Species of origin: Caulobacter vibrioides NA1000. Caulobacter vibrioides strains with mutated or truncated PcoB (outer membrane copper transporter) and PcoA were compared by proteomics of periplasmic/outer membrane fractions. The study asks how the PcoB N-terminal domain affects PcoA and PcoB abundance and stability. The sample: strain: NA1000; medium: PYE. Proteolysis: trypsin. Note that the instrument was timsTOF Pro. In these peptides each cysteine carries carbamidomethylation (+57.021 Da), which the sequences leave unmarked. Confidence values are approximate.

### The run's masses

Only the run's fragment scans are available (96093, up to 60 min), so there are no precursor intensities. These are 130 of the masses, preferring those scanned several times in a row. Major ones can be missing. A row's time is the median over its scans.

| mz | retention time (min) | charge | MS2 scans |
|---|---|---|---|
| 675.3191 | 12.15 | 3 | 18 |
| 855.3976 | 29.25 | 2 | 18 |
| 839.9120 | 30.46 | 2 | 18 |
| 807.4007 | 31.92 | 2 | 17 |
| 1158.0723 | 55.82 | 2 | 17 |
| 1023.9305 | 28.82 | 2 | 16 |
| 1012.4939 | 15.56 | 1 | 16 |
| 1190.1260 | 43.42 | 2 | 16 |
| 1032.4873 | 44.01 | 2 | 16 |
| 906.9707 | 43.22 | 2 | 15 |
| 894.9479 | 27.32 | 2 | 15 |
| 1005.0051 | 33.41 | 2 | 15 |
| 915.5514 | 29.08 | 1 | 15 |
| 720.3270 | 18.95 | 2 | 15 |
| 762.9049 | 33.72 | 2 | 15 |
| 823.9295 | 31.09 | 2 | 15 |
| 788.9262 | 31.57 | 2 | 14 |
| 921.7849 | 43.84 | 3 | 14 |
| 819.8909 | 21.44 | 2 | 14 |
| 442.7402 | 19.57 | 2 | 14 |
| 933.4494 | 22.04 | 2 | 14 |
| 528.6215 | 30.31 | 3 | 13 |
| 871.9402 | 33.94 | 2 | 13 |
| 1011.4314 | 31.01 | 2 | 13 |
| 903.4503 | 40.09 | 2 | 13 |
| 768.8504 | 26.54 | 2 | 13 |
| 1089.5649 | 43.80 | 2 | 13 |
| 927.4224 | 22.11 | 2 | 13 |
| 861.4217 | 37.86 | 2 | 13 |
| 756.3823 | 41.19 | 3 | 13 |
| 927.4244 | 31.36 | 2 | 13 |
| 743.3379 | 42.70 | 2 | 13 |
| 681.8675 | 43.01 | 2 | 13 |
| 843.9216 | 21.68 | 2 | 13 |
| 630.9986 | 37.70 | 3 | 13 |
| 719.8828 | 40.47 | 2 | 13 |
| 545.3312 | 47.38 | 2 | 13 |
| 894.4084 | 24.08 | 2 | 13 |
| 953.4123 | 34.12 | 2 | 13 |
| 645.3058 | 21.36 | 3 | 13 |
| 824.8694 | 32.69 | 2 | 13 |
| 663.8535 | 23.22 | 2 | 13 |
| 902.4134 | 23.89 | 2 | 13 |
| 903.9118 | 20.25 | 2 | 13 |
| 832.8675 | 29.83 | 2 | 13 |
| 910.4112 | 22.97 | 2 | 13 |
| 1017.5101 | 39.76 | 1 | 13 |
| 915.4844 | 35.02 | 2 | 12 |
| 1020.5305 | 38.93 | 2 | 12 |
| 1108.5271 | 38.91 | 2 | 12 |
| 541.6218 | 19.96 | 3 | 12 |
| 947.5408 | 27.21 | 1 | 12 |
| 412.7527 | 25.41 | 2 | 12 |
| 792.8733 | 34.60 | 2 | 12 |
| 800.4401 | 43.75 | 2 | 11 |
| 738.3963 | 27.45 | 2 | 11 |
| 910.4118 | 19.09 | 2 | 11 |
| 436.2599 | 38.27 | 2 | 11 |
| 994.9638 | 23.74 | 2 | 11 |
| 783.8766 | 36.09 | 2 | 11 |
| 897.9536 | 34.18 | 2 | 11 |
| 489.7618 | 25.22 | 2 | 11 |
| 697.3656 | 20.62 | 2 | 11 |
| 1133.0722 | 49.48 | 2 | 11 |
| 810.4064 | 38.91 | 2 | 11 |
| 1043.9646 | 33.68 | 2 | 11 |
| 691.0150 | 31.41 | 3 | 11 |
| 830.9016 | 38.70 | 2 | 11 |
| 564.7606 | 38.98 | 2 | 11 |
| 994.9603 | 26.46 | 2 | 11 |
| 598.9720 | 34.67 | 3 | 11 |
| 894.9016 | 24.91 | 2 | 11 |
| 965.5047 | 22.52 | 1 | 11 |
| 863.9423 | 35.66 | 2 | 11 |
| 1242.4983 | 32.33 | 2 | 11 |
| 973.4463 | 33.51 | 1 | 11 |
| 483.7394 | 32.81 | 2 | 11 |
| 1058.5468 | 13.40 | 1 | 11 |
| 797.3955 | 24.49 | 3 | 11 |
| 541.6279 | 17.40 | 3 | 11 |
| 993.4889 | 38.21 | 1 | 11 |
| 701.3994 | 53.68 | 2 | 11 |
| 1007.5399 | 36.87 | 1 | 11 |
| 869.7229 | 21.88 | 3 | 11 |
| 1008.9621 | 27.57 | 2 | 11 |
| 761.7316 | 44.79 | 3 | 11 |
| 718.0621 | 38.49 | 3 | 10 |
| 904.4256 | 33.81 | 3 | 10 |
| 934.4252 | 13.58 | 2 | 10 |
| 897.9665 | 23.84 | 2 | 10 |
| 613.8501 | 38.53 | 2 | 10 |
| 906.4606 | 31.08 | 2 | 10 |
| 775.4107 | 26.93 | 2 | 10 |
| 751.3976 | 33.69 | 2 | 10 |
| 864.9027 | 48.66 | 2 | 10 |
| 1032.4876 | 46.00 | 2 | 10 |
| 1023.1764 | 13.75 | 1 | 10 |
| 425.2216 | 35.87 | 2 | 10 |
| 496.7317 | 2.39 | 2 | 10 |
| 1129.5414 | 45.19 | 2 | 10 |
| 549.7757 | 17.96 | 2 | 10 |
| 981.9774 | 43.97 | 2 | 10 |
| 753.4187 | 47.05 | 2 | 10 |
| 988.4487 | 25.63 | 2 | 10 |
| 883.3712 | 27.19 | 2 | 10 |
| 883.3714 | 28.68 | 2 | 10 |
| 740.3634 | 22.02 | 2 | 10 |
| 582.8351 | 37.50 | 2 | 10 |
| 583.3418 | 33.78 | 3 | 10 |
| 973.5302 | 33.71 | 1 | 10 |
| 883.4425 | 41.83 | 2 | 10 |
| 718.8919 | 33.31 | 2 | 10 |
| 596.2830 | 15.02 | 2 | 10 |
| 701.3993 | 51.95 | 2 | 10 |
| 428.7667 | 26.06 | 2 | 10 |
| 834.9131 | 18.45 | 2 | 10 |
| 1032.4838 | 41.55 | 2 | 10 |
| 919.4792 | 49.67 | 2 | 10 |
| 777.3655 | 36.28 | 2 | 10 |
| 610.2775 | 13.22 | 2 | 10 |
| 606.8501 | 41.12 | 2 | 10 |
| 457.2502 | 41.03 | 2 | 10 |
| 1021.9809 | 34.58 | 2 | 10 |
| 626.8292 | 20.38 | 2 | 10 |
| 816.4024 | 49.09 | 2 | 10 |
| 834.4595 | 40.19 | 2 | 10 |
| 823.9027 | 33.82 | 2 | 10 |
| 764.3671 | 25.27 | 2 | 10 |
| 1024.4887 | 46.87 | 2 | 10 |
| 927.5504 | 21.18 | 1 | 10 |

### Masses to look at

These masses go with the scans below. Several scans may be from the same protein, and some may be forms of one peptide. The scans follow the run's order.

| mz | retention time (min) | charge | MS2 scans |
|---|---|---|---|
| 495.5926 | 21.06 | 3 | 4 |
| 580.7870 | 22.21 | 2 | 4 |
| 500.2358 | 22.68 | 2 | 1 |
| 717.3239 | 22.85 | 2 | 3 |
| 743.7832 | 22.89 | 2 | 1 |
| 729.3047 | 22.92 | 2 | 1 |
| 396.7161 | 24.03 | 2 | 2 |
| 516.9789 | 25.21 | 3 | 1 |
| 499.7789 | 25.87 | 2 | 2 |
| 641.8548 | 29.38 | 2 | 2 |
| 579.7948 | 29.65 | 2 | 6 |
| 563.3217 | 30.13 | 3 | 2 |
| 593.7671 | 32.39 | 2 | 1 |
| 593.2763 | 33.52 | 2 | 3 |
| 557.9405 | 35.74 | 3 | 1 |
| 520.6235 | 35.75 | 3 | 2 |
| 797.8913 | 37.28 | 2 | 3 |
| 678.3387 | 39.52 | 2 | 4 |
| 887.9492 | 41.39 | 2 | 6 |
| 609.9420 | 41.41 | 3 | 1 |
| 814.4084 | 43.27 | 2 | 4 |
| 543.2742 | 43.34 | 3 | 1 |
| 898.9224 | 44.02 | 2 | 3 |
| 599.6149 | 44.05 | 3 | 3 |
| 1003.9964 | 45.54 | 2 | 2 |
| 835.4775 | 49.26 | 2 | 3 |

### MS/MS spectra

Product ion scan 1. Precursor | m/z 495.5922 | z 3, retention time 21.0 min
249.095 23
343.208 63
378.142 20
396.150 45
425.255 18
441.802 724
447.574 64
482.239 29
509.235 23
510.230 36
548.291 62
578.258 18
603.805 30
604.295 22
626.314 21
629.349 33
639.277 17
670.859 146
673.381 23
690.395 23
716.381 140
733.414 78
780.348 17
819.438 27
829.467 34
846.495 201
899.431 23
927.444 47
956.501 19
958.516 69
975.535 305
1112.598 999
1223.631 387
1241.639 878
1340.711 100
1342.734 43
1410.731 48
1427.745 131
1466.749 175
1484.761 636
Sequence: GSVEHEISFRPAR
Reliability: 99%
Fragment annotation: 343.21 y3; 733.41 y6; 846.50 y7; 975.54 y8; 1112.60 y9; 1241.64 y10; 1340.71 y11; 670.86 y11++; 447.57 y11+++; 1427.75 y12; 510.23 b5; 639.28 b6; 629.35 y5-NH3; 716.38 y6-NH3; 829.47 y7-NH3; 958.52 y8-NH3; 548.29 y9-NH3++; 1223.63 y10-H2O; 1410.73 y12-NH3; 482.24 a5; 1484.76 prec; 378.14 int EHE-H2O; 396.15 int EHE; 509.24 int EHEI

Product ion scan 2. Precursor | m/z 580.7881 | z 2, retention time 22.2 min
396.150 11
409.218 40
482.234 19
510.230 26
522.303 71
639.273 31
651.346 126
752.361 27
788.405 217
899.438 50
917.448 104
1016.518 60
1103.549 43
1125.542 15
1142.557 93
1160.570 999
Compared with scan 1, the neutral mass is about 324.19 Da lighter. Recurring here: that scan's b5 and b6. Shifted by that mass: that scan's y6 to 409.22 (y3 here), y7 to 522.30 (y4 here), y8 to 651.35 (y5 here), y9 to 788.41 (y6 here), y10 to 917.45 (y7 here).
Sequence: GSVEHEISFR
Reliability: 99%
Fragment annotation: 409.22 y3; 522.30 y4; 651.35 y5; 788.41 y6; 917.45 y7; 1016.52 y8; 1103.55 y9; 510.23 b5; 639.27 b6; 752.36 b7; 899.44 y7-H2O; 482.23 a5; 1160.57 prec; 396.15 int EHE

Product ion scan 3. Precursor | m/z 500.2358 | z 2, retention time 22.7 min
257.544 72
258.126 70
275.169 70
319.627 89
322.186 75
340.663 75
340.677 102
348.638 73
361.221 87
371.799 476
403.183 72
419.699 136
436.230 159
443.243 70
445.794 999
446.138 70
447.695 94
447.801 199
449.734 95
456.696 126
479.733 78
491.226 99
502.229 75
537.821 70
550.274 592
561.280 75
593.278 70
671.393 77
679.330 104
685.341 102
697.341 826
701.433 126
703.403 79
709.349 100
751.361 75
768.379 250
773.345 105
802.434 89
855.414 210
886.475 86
Sequence: GSSAFNNFR
Reliability: 99%
Fragment annotation: 322.19 y2; 436.23 y3; 550.27 y4; 697.34 y5; 768.38 y6; 855.41 y7; 340.66 y5-NH3++; 419.70 y7-NH3++; 491.23 prec-H2O++

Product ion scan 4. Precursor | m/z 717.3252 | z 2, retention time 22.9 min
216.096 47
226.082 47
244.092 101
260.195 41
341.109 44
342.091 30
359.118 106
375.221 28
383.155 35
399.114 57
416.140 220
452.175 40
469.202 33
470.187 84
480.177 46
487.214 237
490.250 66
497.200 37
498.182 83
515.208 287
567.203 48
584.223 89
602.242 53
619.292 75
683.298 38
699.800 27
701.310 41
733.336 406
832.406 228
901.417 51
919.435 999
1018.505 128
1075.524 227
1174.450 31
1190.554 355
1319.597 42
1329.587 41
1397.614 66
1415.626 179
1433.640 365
Sequence: NEDGVSVNEDDLK
Reliability: 99%
Fragment annotation: 260.20 y2; 375.22 y3; 490.25 y4; 619.29 y5; 733.34 y6; 832.41 y7; 919.44 y8; 1018.51 y9; 1075.52 y10; 1190.55 y11; 1319.60 y12; 244.09 b2; 359.12 b3; 416.14 b4; 515.21 b5; 602.24 b6; 701.31 b7; 1174.45 b11; 901.42 y8-H2O; 226.08 b2-H2O; 341.11 b3-H2O; 342.09 b3-NH3; 399.11 b4-NH3; 497.20 b5-H2O; 498.18 b5-NH3; 584.22 b6-H2O; 683.30 b7-H2O; 216.10 a2; 487.21 a5; 1433.64 prec

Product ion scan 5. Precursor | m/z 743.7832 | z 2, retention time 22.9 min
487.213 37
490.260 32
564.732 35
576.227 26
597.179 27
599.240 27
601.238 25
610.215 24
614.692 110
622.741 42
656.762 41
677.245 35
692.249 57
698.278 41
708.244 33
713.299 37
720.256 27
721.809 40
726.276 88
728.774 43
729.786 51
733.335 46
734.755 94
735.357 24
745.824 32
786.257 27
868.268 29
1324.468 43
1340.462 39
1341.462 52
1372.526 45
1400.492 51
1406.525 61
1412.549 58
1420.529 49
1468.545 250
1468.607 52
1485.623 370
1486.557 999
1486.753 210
Sequence: NEDGVSVNEDDLK with an iron(III) ion in place of three protons (+52.911 Da) (unlocalised)
Reliability: 40%
Fragment annotation: 490.26 y4; 733.34 y6; 1372.53 y12; 868.27 b8; 1340.46 b12; 1341.46 b12 13C

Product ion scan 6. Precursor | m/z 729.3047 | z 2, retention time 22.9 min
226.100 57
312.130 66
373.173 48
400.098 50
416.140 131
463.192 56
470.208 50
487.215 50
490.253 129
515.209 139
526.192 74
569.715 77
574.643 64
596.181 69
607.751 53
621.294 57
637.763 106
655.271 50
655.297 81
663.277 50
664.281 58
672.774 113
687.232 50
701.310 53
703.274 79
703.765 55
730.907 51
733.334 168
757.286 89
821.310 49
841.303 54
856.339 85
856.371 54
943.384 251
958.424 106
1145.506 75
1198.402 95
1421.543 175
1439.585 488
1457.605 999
Against scan 4, this peptide measures about 23.96 Da heavier. The peaks in common include that scan's b4, b5, b7 and y4. Shifted by that mass: scan 4's b11 to 1198.40, y6 to 757.29, y7 to 856.37, y8 to 943.38.
Sequence: NEDGVSVNEDDLK plus an aluminium ion in place of three protons (+23.958 Da), site not determined
Reliability: 90%
Fragment annotation: 490.25 y4; 757.29 y6; 856.37 y7; 943.38 y8; 607.75 y11++; 416.14 b4; 515.21 b5; 701.31 b7; 1198.40 b11; 463.19 y8-H2O++; 663.28 y12-H2O++; 487.22 a5

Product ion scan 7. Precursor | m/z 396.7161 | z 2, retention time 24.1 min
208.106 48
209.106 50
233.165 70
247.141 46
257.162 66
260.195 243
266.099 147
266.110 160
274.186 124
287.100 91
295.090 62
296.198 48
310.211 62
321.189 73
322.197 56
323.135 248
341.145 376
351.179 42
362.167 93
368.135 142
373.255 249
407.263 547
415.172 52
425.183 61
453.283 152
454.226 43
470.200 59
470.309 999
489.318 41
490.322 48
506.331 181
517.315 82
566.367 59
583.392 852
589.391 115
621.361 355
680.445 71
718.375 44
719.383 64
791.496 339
Sequence: GNDVFLK
Reliability: 95%
Fragment annotation: 260.20 y2; 407.26 y3; 506.33 y4; 621.36 y5; 287.10 b3; 718.38 y6-NH3; 362.17 int DVF

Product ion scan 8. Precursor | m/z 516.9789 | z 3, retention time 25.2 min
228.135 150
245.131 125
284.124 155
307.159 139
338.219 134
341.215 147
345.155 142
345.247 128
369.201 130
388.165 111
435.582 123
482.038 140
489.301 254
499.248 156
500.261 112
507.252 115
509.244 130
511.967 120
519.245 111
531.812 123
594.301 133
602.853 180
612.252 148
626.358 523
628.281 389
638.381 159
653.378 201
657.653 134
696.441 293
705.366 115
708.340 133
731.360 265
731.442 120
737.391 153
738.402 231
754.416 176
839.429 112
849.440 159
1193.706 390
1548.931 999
Sequence: KVQLGGLVQHGSVVK
Reliability: 90%
Fragment annotation: 345.25 y3; 489.30 y5; 626.36 y6; 754.42 y7; 1193.71 y12; 696.44 b7; 602.85 b12++; 737.39 y7-NH3; 369.20 y7-NH3++; 531.81 y11-H2O++; 338.22 b3-H2O; 228.14 int LGG; 341.22 int VQL

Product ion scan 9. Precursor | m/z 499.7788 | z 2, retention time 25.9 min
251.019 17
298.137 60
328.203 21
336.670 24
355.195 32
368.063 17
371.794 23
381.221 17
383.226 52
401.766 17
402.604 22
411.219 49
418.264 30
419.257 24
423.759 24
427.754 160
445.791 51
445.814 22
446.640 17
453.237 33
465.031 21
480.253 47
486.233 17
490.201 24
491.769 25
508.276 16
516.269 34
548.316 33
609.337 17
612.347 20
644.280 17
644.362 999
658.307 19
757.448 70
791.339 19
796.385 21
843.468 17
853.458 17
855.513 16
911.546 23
Sequence: SGPLPEAISK
Reliability: 70%
Fragment annotation: 418.26 y4; 644.36 y6; 757.45 y7; 427.75 y8++; 355.20 b4; 508.28 int PLPEA

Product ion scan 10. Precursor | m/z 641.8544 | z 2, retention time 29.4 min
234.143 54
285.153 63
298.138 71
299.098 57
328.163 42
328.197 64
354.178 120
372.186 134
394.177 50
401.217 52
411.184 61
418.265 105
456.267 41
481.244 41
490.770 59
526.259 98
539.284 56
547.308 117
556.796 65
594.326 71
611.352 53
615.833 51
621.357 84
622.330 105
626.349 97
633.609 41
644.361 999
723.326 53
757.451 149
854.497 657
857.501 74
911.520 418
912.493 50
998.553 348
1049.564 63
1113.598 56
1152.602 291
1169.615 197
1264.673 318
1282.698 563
Sequence: IGNSGPLPEAISK
Reliability: 99%
Fragment annotation: 234.14 y2; 418.27 y4; 547.31 y5; 644.36 y6; 757.45 y7; 854.50 y8; 911.52 y9; 456.27 y9++; 998.55 y10; 556.80 y11++; 1169.62 y12; 285.15 b3; 372.19 b4; 526.26 b6; 1049.56 b11; 626.35 y6-H2O; 490.77 y10-H2O++; 1152.60 y12-NH3; 354.18 b4-H2O; 622.33 b7-NH3; 1282.70 prec; 298.14 int PEA; 621.36 int PLPEAI

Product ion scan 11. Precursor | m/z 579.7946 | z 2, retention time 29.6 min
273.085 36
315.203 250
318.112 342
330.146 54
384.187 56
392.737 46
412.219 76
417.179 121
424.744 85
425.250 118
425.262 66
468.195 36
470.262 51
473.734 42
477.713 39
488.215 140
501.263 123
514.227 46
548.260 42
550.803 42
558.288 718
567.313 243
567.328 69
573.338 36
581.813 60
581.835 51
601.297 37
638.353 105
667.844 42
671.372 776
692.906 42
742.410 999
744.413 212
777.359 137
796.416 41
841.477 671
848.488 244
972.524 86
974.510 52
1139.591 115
Sequence: DAMVALGADPAK
Reliability: 99%
Fragment annotation: 315.20 y3; 501.26 y5; 558.29 y6; 671.37 y7; 742.41 y8; 841.48 y9; 972.52 y10; 318.11 b3; 417.18 b4; 488.22 b5; 601.30 b6; 412.22 y4-H2O

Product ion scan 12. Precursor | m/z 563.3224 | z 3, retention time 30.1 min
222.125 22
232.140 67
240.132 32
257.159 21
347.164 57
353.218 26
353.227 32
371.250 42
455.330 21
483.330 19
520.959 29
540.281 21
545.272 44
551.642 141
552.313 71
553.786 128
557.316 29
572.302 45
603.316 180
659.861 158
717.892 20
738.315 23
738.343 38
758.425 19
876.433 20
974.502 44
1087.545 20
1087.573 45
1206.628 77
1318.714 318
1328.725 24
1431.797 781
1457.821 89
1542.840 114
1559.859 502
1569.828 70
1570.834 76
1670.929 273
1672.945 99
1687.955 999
Sequence: KQLIVELYRPTDGR
Reliability: 99%
Fragment annotation: 232.14 y2; 347.16 y3; 545.27 y5; 553.79 y9++; 603.32 y10++; 1318.71 y11; 659.86 y11++; 1431.80 y12; 1559.86 y13; 257.16 b2; 483.33 b4; 1542.84 y13-NH3; 240.13 b2-NH3; 353.22 b3-NH3; 557.32 prec-H2O+++; 1687.96 prec

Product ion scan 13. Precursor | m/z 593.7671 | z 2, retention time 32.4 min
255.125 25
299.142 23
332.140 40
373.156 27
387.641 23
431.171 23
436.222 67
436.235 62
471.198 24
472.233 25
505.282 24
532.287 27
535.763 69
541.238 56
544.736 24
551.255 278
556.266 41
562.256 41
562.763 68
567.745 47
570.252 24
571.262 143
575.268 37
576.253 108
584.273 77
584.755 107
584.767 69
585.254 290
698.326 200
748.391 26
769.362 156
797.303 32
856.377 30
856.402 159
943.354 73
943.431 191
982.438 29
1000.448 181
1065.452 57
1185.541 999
Sequence: WGSSAFN(+0.98)NFR
Reliability: 95%
Fragment annotation: 436.24 y3; 551.26 y4; 698.33 y5; 769.36 y6; 856.40 y7; 943.43 y8; 1000.45 y9; 982.44 y9-H2O; 471.20 b5-H2O; 584.77 prec-H2O++; 585.25 prec-NH3++

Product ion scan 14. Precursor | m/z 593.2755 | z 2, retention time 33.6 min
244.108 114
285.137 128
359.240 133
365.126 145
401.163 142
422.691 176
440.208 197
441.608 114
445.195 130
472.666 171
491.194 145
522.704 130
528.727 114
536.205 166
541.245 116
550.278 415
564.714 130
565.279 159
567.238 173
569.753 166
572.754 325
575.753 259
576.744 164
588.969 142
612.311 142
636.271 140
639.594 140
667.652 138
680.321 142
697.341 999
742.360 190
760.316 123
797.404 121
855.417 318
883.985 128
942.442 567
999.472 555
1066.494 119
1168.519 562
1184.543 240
Compared with scan 13, this peptide measures about 0.98 Da lighter. Moved by the same mass: that scan's y4 to 550.28, y5 to 697.34, y7 to 855.42, y8 to 942.44, y9 to 999.47.
Sequence: WGSSAFNNFR
Reliability: 99%
Fragment annotation: 550.28 y4; 697.34 y5; 855.42 y7; 942.44 y8; 999.47 y9; 244.11 b2; 636.27 b6; 680.32 y5-NH3

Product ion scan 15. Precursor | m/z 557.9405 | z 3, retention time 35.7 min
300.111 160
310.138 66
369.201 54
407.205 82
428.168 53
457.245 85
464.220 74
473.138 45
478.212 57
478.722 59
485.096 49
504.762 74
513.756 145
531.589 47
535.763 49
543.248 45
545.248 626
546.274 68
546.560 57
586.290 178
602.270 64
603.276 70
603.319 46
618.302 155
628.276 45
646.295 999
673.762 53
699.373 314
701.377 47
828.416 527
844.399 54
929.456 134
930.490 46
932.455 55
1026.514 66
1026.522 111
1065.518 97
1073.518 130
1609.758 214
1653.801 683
Sequence: CRIDTPTELEYFK
Reliability: 99%
Fragment annotation: 457.25 y3; 586.29 y4; 699.37 y5; 828.42 y6; 929.46 y7; 1026.51 y8; 513.76 y8++; 545.25 b4; 646.30 b5; 844.40 b7; 504.76 y8-H2O++; 300.11 b2-NH3; 628.28 b5-H2O; 478.21 b8-H2O++; 618.30 a5

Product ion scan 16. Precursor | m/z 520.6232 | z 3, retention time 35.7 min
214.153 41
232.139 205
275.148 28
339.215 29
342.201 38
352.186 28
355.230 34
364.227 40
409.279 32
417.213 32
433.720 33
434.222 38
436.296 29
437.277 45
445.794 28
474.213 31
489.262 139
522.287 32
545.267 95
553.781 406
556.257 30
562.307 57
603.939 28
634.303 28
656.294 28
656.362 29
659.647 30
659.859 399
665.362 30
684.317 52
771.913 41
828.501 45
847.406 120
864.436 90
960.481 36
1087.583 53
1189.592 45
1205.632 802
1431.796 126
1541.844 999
Against scan 12, the neutral mass is about 128.10 Da lighter. Shared peaks include scan 12's y2, y5, y9++, y11++ and y12. Shifted by that mass: that scan's b4 to 355.23 (b3 here).
Sequence: QLIVELYRPTDGR
Reliability: 99%
Fragment annotation: 232.14 y2; 545.27 y5; 864.44 y7; 489.26 y8++; 553.78 y9++; 1205.63 y10; 659.86 y11++; 1431.80 y12; 355.23 b3; 847.41 y7-NH3; 960.48 y8-NH3; 436.30 b4-H2O; 437.28 b4-NH3; 656.36 b11-NH3++; 214.15 a2; 342.20 int IVE

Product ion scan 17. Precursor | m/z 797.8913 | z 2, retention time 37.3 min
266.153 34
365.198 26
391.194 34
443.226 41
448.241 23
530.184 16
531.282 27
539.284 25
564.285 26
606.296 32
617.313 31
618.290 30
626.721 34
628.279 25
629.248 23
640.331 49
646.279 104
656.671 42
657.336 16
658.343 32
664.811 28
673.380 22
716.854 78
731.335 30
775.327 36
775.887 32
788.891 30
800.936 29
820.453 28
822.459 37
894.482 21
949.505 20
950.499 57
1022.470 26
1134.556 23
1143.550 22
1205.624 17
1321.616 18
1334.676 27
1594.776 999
Sequence: YPDGNVEFVIADQK
Reliability: 90%
Fragment annotation: 673.38 y6; 820.45 y7; 949.51 y8; 1334.68 y12; 646.28 b6; 775.33 b7; 1134.56 b10; 443.23 y4-H2O; 530.18 b5-NH3; 628.28 b6-H2O; 629.25 b6-NH3; 618.29 a6; 788.89 prec-H2O++; 1594.78 prec

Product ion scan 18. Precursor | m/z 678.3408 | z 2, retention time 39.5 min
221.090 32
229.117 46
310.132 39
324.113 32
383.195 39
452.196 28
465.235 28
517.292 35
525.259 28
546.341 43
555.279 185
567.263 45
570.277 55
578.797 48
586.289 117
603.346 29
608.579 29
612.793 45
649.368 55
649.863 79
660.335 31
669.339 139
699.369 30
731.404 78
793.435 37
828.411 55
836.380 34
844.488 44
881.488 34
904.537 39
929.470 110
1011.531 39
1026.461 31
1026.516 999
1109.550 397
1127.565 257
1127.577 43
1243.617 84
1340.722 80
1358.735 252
Relative to scan 15, the neutral mass is about 316.13 Da lighter. Recurring here: that scan's y4, y5, y6, y7 and y8. Moved by the same mass: scan 15's b4 to 229.12 (b2 here).
Sequence: IDTPTELEYFK
Reliability: 99%
Fragment annotation: 586.29 y4; 699.37 y5; 828.41 y6; 929.47 y7; 465.24 y7++; 1026.52 y8; 1127.57 y9; 229.12 b2; 1109.55 y9-H2O; 555.28 y9-H2O++; 612.79 y10-H2O++; 669.34 prec-H2O++; 570.28 int PTELE

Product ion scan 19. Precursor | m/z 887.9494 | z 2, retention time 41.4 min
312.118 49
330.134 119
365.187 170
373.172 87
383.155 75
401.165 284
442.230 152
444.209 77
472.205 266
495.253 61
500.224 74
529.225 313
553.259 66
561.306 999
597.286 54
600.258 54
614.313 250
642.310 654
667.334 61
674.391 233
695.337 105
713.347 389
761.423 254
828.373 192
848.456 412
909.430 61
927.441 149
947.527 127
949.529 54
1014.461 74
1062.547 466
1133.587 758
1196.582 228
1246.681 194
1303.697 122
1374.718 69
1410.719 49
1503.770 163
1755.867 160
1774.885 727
Sequence: AAEEAGLADVSSLPVSMK
Reliability: 99%
Fragment annotation: 365.19 y3; 561.31 y5; 674.39 y6; 761.42 y7; 848.46 y8; 947.53 y9; 1062.55 y10; 1133.59 y11; 1246.68 y12; 1303.70 y13; 1374.72 y14; 1503.77 y15; 401.17 b4; 472.21 b5; 529.23 b6; 642.31 b7; 713.35 b8; 828.37 b9; 927.44 b10; 1410.72 b15; 383.16 b4-H2O; 695.34 b8-H2O; 909.43 b10-H2O; 1196.58 b13-H2O; 373.17 a4; 444.21 a5; 614.31 a7; 1774.89 prec

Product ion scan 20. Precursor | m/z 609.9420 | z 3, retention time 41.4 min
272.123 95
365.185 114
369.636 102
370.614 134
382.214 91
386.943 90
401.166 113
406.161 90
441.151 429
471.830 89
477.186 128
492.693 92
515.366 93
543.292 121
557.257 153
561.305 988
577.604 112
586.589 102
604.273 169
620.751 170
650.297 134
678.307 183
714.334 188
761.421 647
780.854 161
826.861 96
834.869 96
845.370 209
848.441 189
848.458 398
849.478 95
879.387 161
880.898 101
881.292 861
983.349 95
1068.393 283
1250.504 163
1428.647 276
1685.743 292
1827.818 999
Against scan 19, the neutral mass is about 52.92 Da heavier. The peaks in common include that scan's b4, y3, y5, y7 and y8. Shifted by that mass: scan 19's b9 to 881.29.
Sequence: AAEEAGLADVSSLPVSMK with an iron(III) ion in place of three protons (+52.911 Da); the site is not settled
Reliability: 90%
Fragment annotation: 365.19 y3; 561.31 y5; 761.42 y7; 848.46 y8; 650.30 y12++; 714.33 y14++; 1685.74 y16; 272.12 b3; 401.17 b4; 881.29 b9; 543.29 y5-H2O; 834.87 y16-NH3++; 604.27 prec-NH3+++

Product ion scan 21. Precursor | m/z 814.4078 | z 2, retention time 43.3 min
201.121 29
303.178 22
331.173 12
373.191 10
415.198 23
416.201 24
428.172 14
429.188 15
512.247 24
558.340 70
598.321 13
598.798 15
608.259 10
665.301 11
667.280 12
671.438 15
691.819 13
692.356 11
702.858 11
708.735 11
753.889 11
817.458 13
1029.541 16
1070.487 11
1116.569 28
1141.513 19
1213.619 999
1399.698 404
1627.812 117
Sequence: DIWPSNEDIAALQR
Reliability: 99%
Fragment annotation: 303.18 y2; 558.34 y5; 1029.54 y9; 1116.57 y10; 1213.62 y11; 1399.70 y12; 415.20 b3; 512.25 b4; 1070.49 b9; 1141.51 b10; 598.80 y11-NH3++; 201.12 a2; 1627.81 prec

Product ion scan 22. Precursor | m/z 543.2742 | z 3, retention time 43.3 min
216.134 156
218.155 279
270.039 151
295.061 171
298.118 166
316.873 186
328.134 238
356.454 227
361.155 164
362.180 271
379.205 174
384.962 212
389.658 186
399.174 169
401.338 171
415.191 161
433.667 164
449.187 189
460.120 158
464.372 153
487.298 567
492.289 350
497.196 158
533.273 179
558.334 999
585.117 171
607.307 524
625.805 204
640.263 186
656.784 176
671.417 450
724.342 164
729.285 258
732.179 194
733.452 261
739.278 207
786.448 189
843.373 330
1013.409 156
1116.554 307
Same neutral mass as scan 21, in a different charge state and at about the same time. The peaks in common include scan 21's b3, y5 and y10.
Sequence: DIWPSNEDIAALQR
Reliability: 90%
Fragment annotation: 487.30 y4; 558.33 y5; 671.42 y6; 786.45 y7; 1116.55 y10; 607.31 y11++; 415.19 b3

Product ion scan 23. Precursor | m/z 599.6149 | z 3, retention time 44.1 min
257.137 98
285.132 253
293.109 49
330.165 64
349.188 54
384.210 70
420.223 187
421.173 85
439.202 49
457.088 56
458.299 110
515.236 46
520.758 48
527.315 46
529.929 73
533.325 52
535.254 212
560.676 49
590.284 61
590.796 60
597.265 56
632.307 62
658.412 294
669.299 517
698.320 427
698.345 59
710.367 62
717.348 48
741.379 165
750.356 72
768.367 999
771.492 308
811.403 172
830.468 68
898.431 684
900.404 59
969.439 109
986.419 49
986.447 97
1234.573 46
Sequence: HFPTGEVMSIYDAAMK
Reliability: 99%
Fragment annotation: 349.19 y3; 420.22 y4; 535.25 y5; 698.32 y6; 811.40 y7; 898.43 y8; 515.24 y9++; 285.13 b2; 669.30 b6; 768.37 b7; 986.45 b9; 750.36 b7-H2O; 257.14 a2; 421.17 int YDAA

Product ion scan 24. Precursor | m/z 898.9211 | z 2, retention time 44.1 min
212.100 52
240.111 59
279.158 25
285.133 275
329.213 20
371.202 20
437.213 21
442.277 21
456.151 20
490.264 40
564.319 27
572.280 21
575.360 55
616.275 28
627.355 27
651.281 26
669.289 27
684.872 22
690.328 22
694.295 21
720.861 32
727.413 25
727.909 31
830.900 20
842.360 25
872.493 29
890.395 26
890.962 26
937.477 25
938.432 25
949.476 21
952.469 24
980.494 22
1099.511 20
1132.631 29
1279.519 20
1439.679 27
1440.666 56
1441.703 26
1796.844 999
Sequence: HFPTGEVMSIYDAAMK
Reliability: 60%
Fragment annotation: 285.13 b2; 669.29 b6; 1099.51 b10; 651.28 b6-H2O; 890.40 prec-NH3++; 1796.84 prec

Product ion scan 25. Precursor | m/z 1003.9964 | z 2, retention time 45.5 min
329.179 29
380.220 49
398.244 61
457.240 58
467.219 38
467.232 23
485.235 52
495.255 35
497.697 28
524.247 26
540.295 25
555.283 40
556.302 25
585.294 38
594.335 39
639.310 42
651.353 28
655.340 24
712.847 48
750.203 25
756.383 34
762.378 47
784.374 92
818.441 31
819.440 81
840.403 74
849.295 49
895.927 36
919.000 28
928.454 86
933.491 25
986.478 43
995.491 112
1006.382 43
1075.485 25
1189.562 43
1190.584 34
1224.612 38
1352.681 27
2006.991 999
Sequence: EGQGIVAEGSFNPAGVFEAK
Reliability: 90%
Fragment annotation: 818.44 y8; 485.24 b5; 655.34 b7; 784.37 b8; 928.45 b10; 1075.49 b11; 1189.56 b12; 329.18 y3-H2O; 467.22 b5-H2O; 457.24 a5; 756.38 a8; 995.49 prec-NH3++; 2006.99 prec

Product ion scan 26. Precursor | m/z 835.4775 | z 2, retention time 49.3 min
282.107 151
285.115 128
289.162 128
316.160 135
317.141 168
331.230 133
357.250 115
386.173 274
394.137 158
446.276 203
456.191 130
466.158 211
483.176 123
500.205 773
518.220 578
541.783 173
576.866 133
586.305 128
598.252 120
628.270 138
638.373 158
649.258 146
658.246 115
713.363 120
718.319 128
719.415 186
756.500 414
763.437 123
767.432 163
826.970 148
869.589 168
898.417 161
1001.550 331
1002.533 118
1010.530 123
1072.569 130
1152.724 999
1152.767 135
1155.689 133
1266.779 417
Sequence: TNTSNPSVLIAAGLLAK
Reliability: 75%
Fragment annotation: 331.23 y3; 756.50 y8; 869.59 y9; 1152.72 y12; 576.87 y12++; 1266.78 y13; 317.14 b3; 518.22 b5; 719.42 y15-NH3++; 386.17 b4-H2O; 500.21 b5-H2O; 598.25 b6-NH3; 1010.53 b10-NH3; 826.97 prec-NH3++

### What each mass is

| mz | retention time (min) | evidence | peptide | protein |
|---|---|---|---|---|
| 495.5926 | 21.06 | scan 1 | GSVEHEISFRPAR | acnA |
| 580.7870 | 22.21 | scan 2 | GSVEHEISFR | acnA |
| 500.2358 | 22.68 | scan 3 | GSSAFNNFR | acnA |
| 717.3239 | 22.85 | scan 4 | NEDGVSVNEDDLK | acnA |
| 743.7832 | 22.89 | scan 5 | NEDGVSVNEDDLK + an iron(III) ion in place of three protons (+52.911 Da) (site open) (only a guess) | acnA, if the peptide is right |
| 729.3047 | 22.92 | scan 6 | NEDGVSVNEDDLK and an aluminium ion in place of three protons (+23.958 Da), position not fixed by the fragments | acnA |
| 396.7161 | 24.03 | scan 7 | GNDVFLK | acnA |
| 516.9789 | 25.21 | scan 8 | KVQLGGLVQHGSVVK | ccmE |
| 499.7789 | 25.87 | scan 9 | SGPLPEAISK (uncertain) | acnA, if the peptide is right |
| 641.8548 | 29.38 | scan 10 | IGNSGPLPEAISK | acnA |
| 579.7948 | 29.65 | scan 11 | DAMVALGADPAK | acnA |
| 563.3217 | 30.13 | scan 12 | KQLIVELYRPTDGR | acnA |
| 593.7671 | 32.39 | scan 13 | WGSSAFN(+0.98)NFR | acnA |
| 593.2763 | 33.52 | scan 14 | WGSSAFNNFR | acnA |
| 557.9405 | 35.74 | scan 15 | CRIDTPTELEYFK | acnA |
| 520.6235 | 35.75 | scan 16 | QLIVELYRPTDGR | acnA |
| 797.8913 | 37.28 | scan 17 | YPDGNVEFVIADQK | ccmE |
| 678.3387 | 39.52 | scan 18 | IDTPTELEYFK | acnA |
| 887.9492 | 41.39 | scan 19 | AAEEAGLADVSSLPVSMK | acnA |
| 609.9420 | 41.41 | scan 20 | AAEEAGLADVSSLPVSMK with an iron(III) ion in place of three protons (+52.911 Da) (unlocalised) | acnA |
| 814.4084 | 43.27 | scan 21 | DIWPSNEDIAALQR | acnA |
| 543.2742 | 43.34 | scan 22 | DIWPSNEDIAALQR | acnA |
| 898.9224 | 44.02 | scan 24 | HFPTGEVMSIYDAAMK (uncertain) | acnA, if the peptide is right |
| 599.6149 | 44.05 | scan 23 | HFPTGEVMSIYDAAMK | acnA |
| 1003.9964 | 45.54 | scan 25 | EGQGIVAEGSFNPAGVFEAK | ccmE |
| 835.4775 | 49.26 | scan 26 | TNTSNPSVLIAAGLLAK (uncertain) | acnA, if the peptide is right |

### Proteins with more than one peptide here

- Scans 1, 2, 3, 4, 6, 7, 10, 11, 12, 13, 14, 15, 16, 18, 19, 20, 21, 22 and 23: 15 peptides of Aconitate hydratase (acnA, A0A0H3CE29). These scans cover residues 27-44, 53-65, 75-87, 107-118, 164-173, 506-518, 580-600, 743-758, 846-859 and 867-879 of its 895 residues. Scans 5, 9, 24 and 26 may belong here too.
- Scans 8, 17 and 25: 3 peptides of Cytochrome c-type biogenesis protein CcmE (ccmE, B8H1L5). These scans cover residues 58-86 and 103-122 of its 162 residues.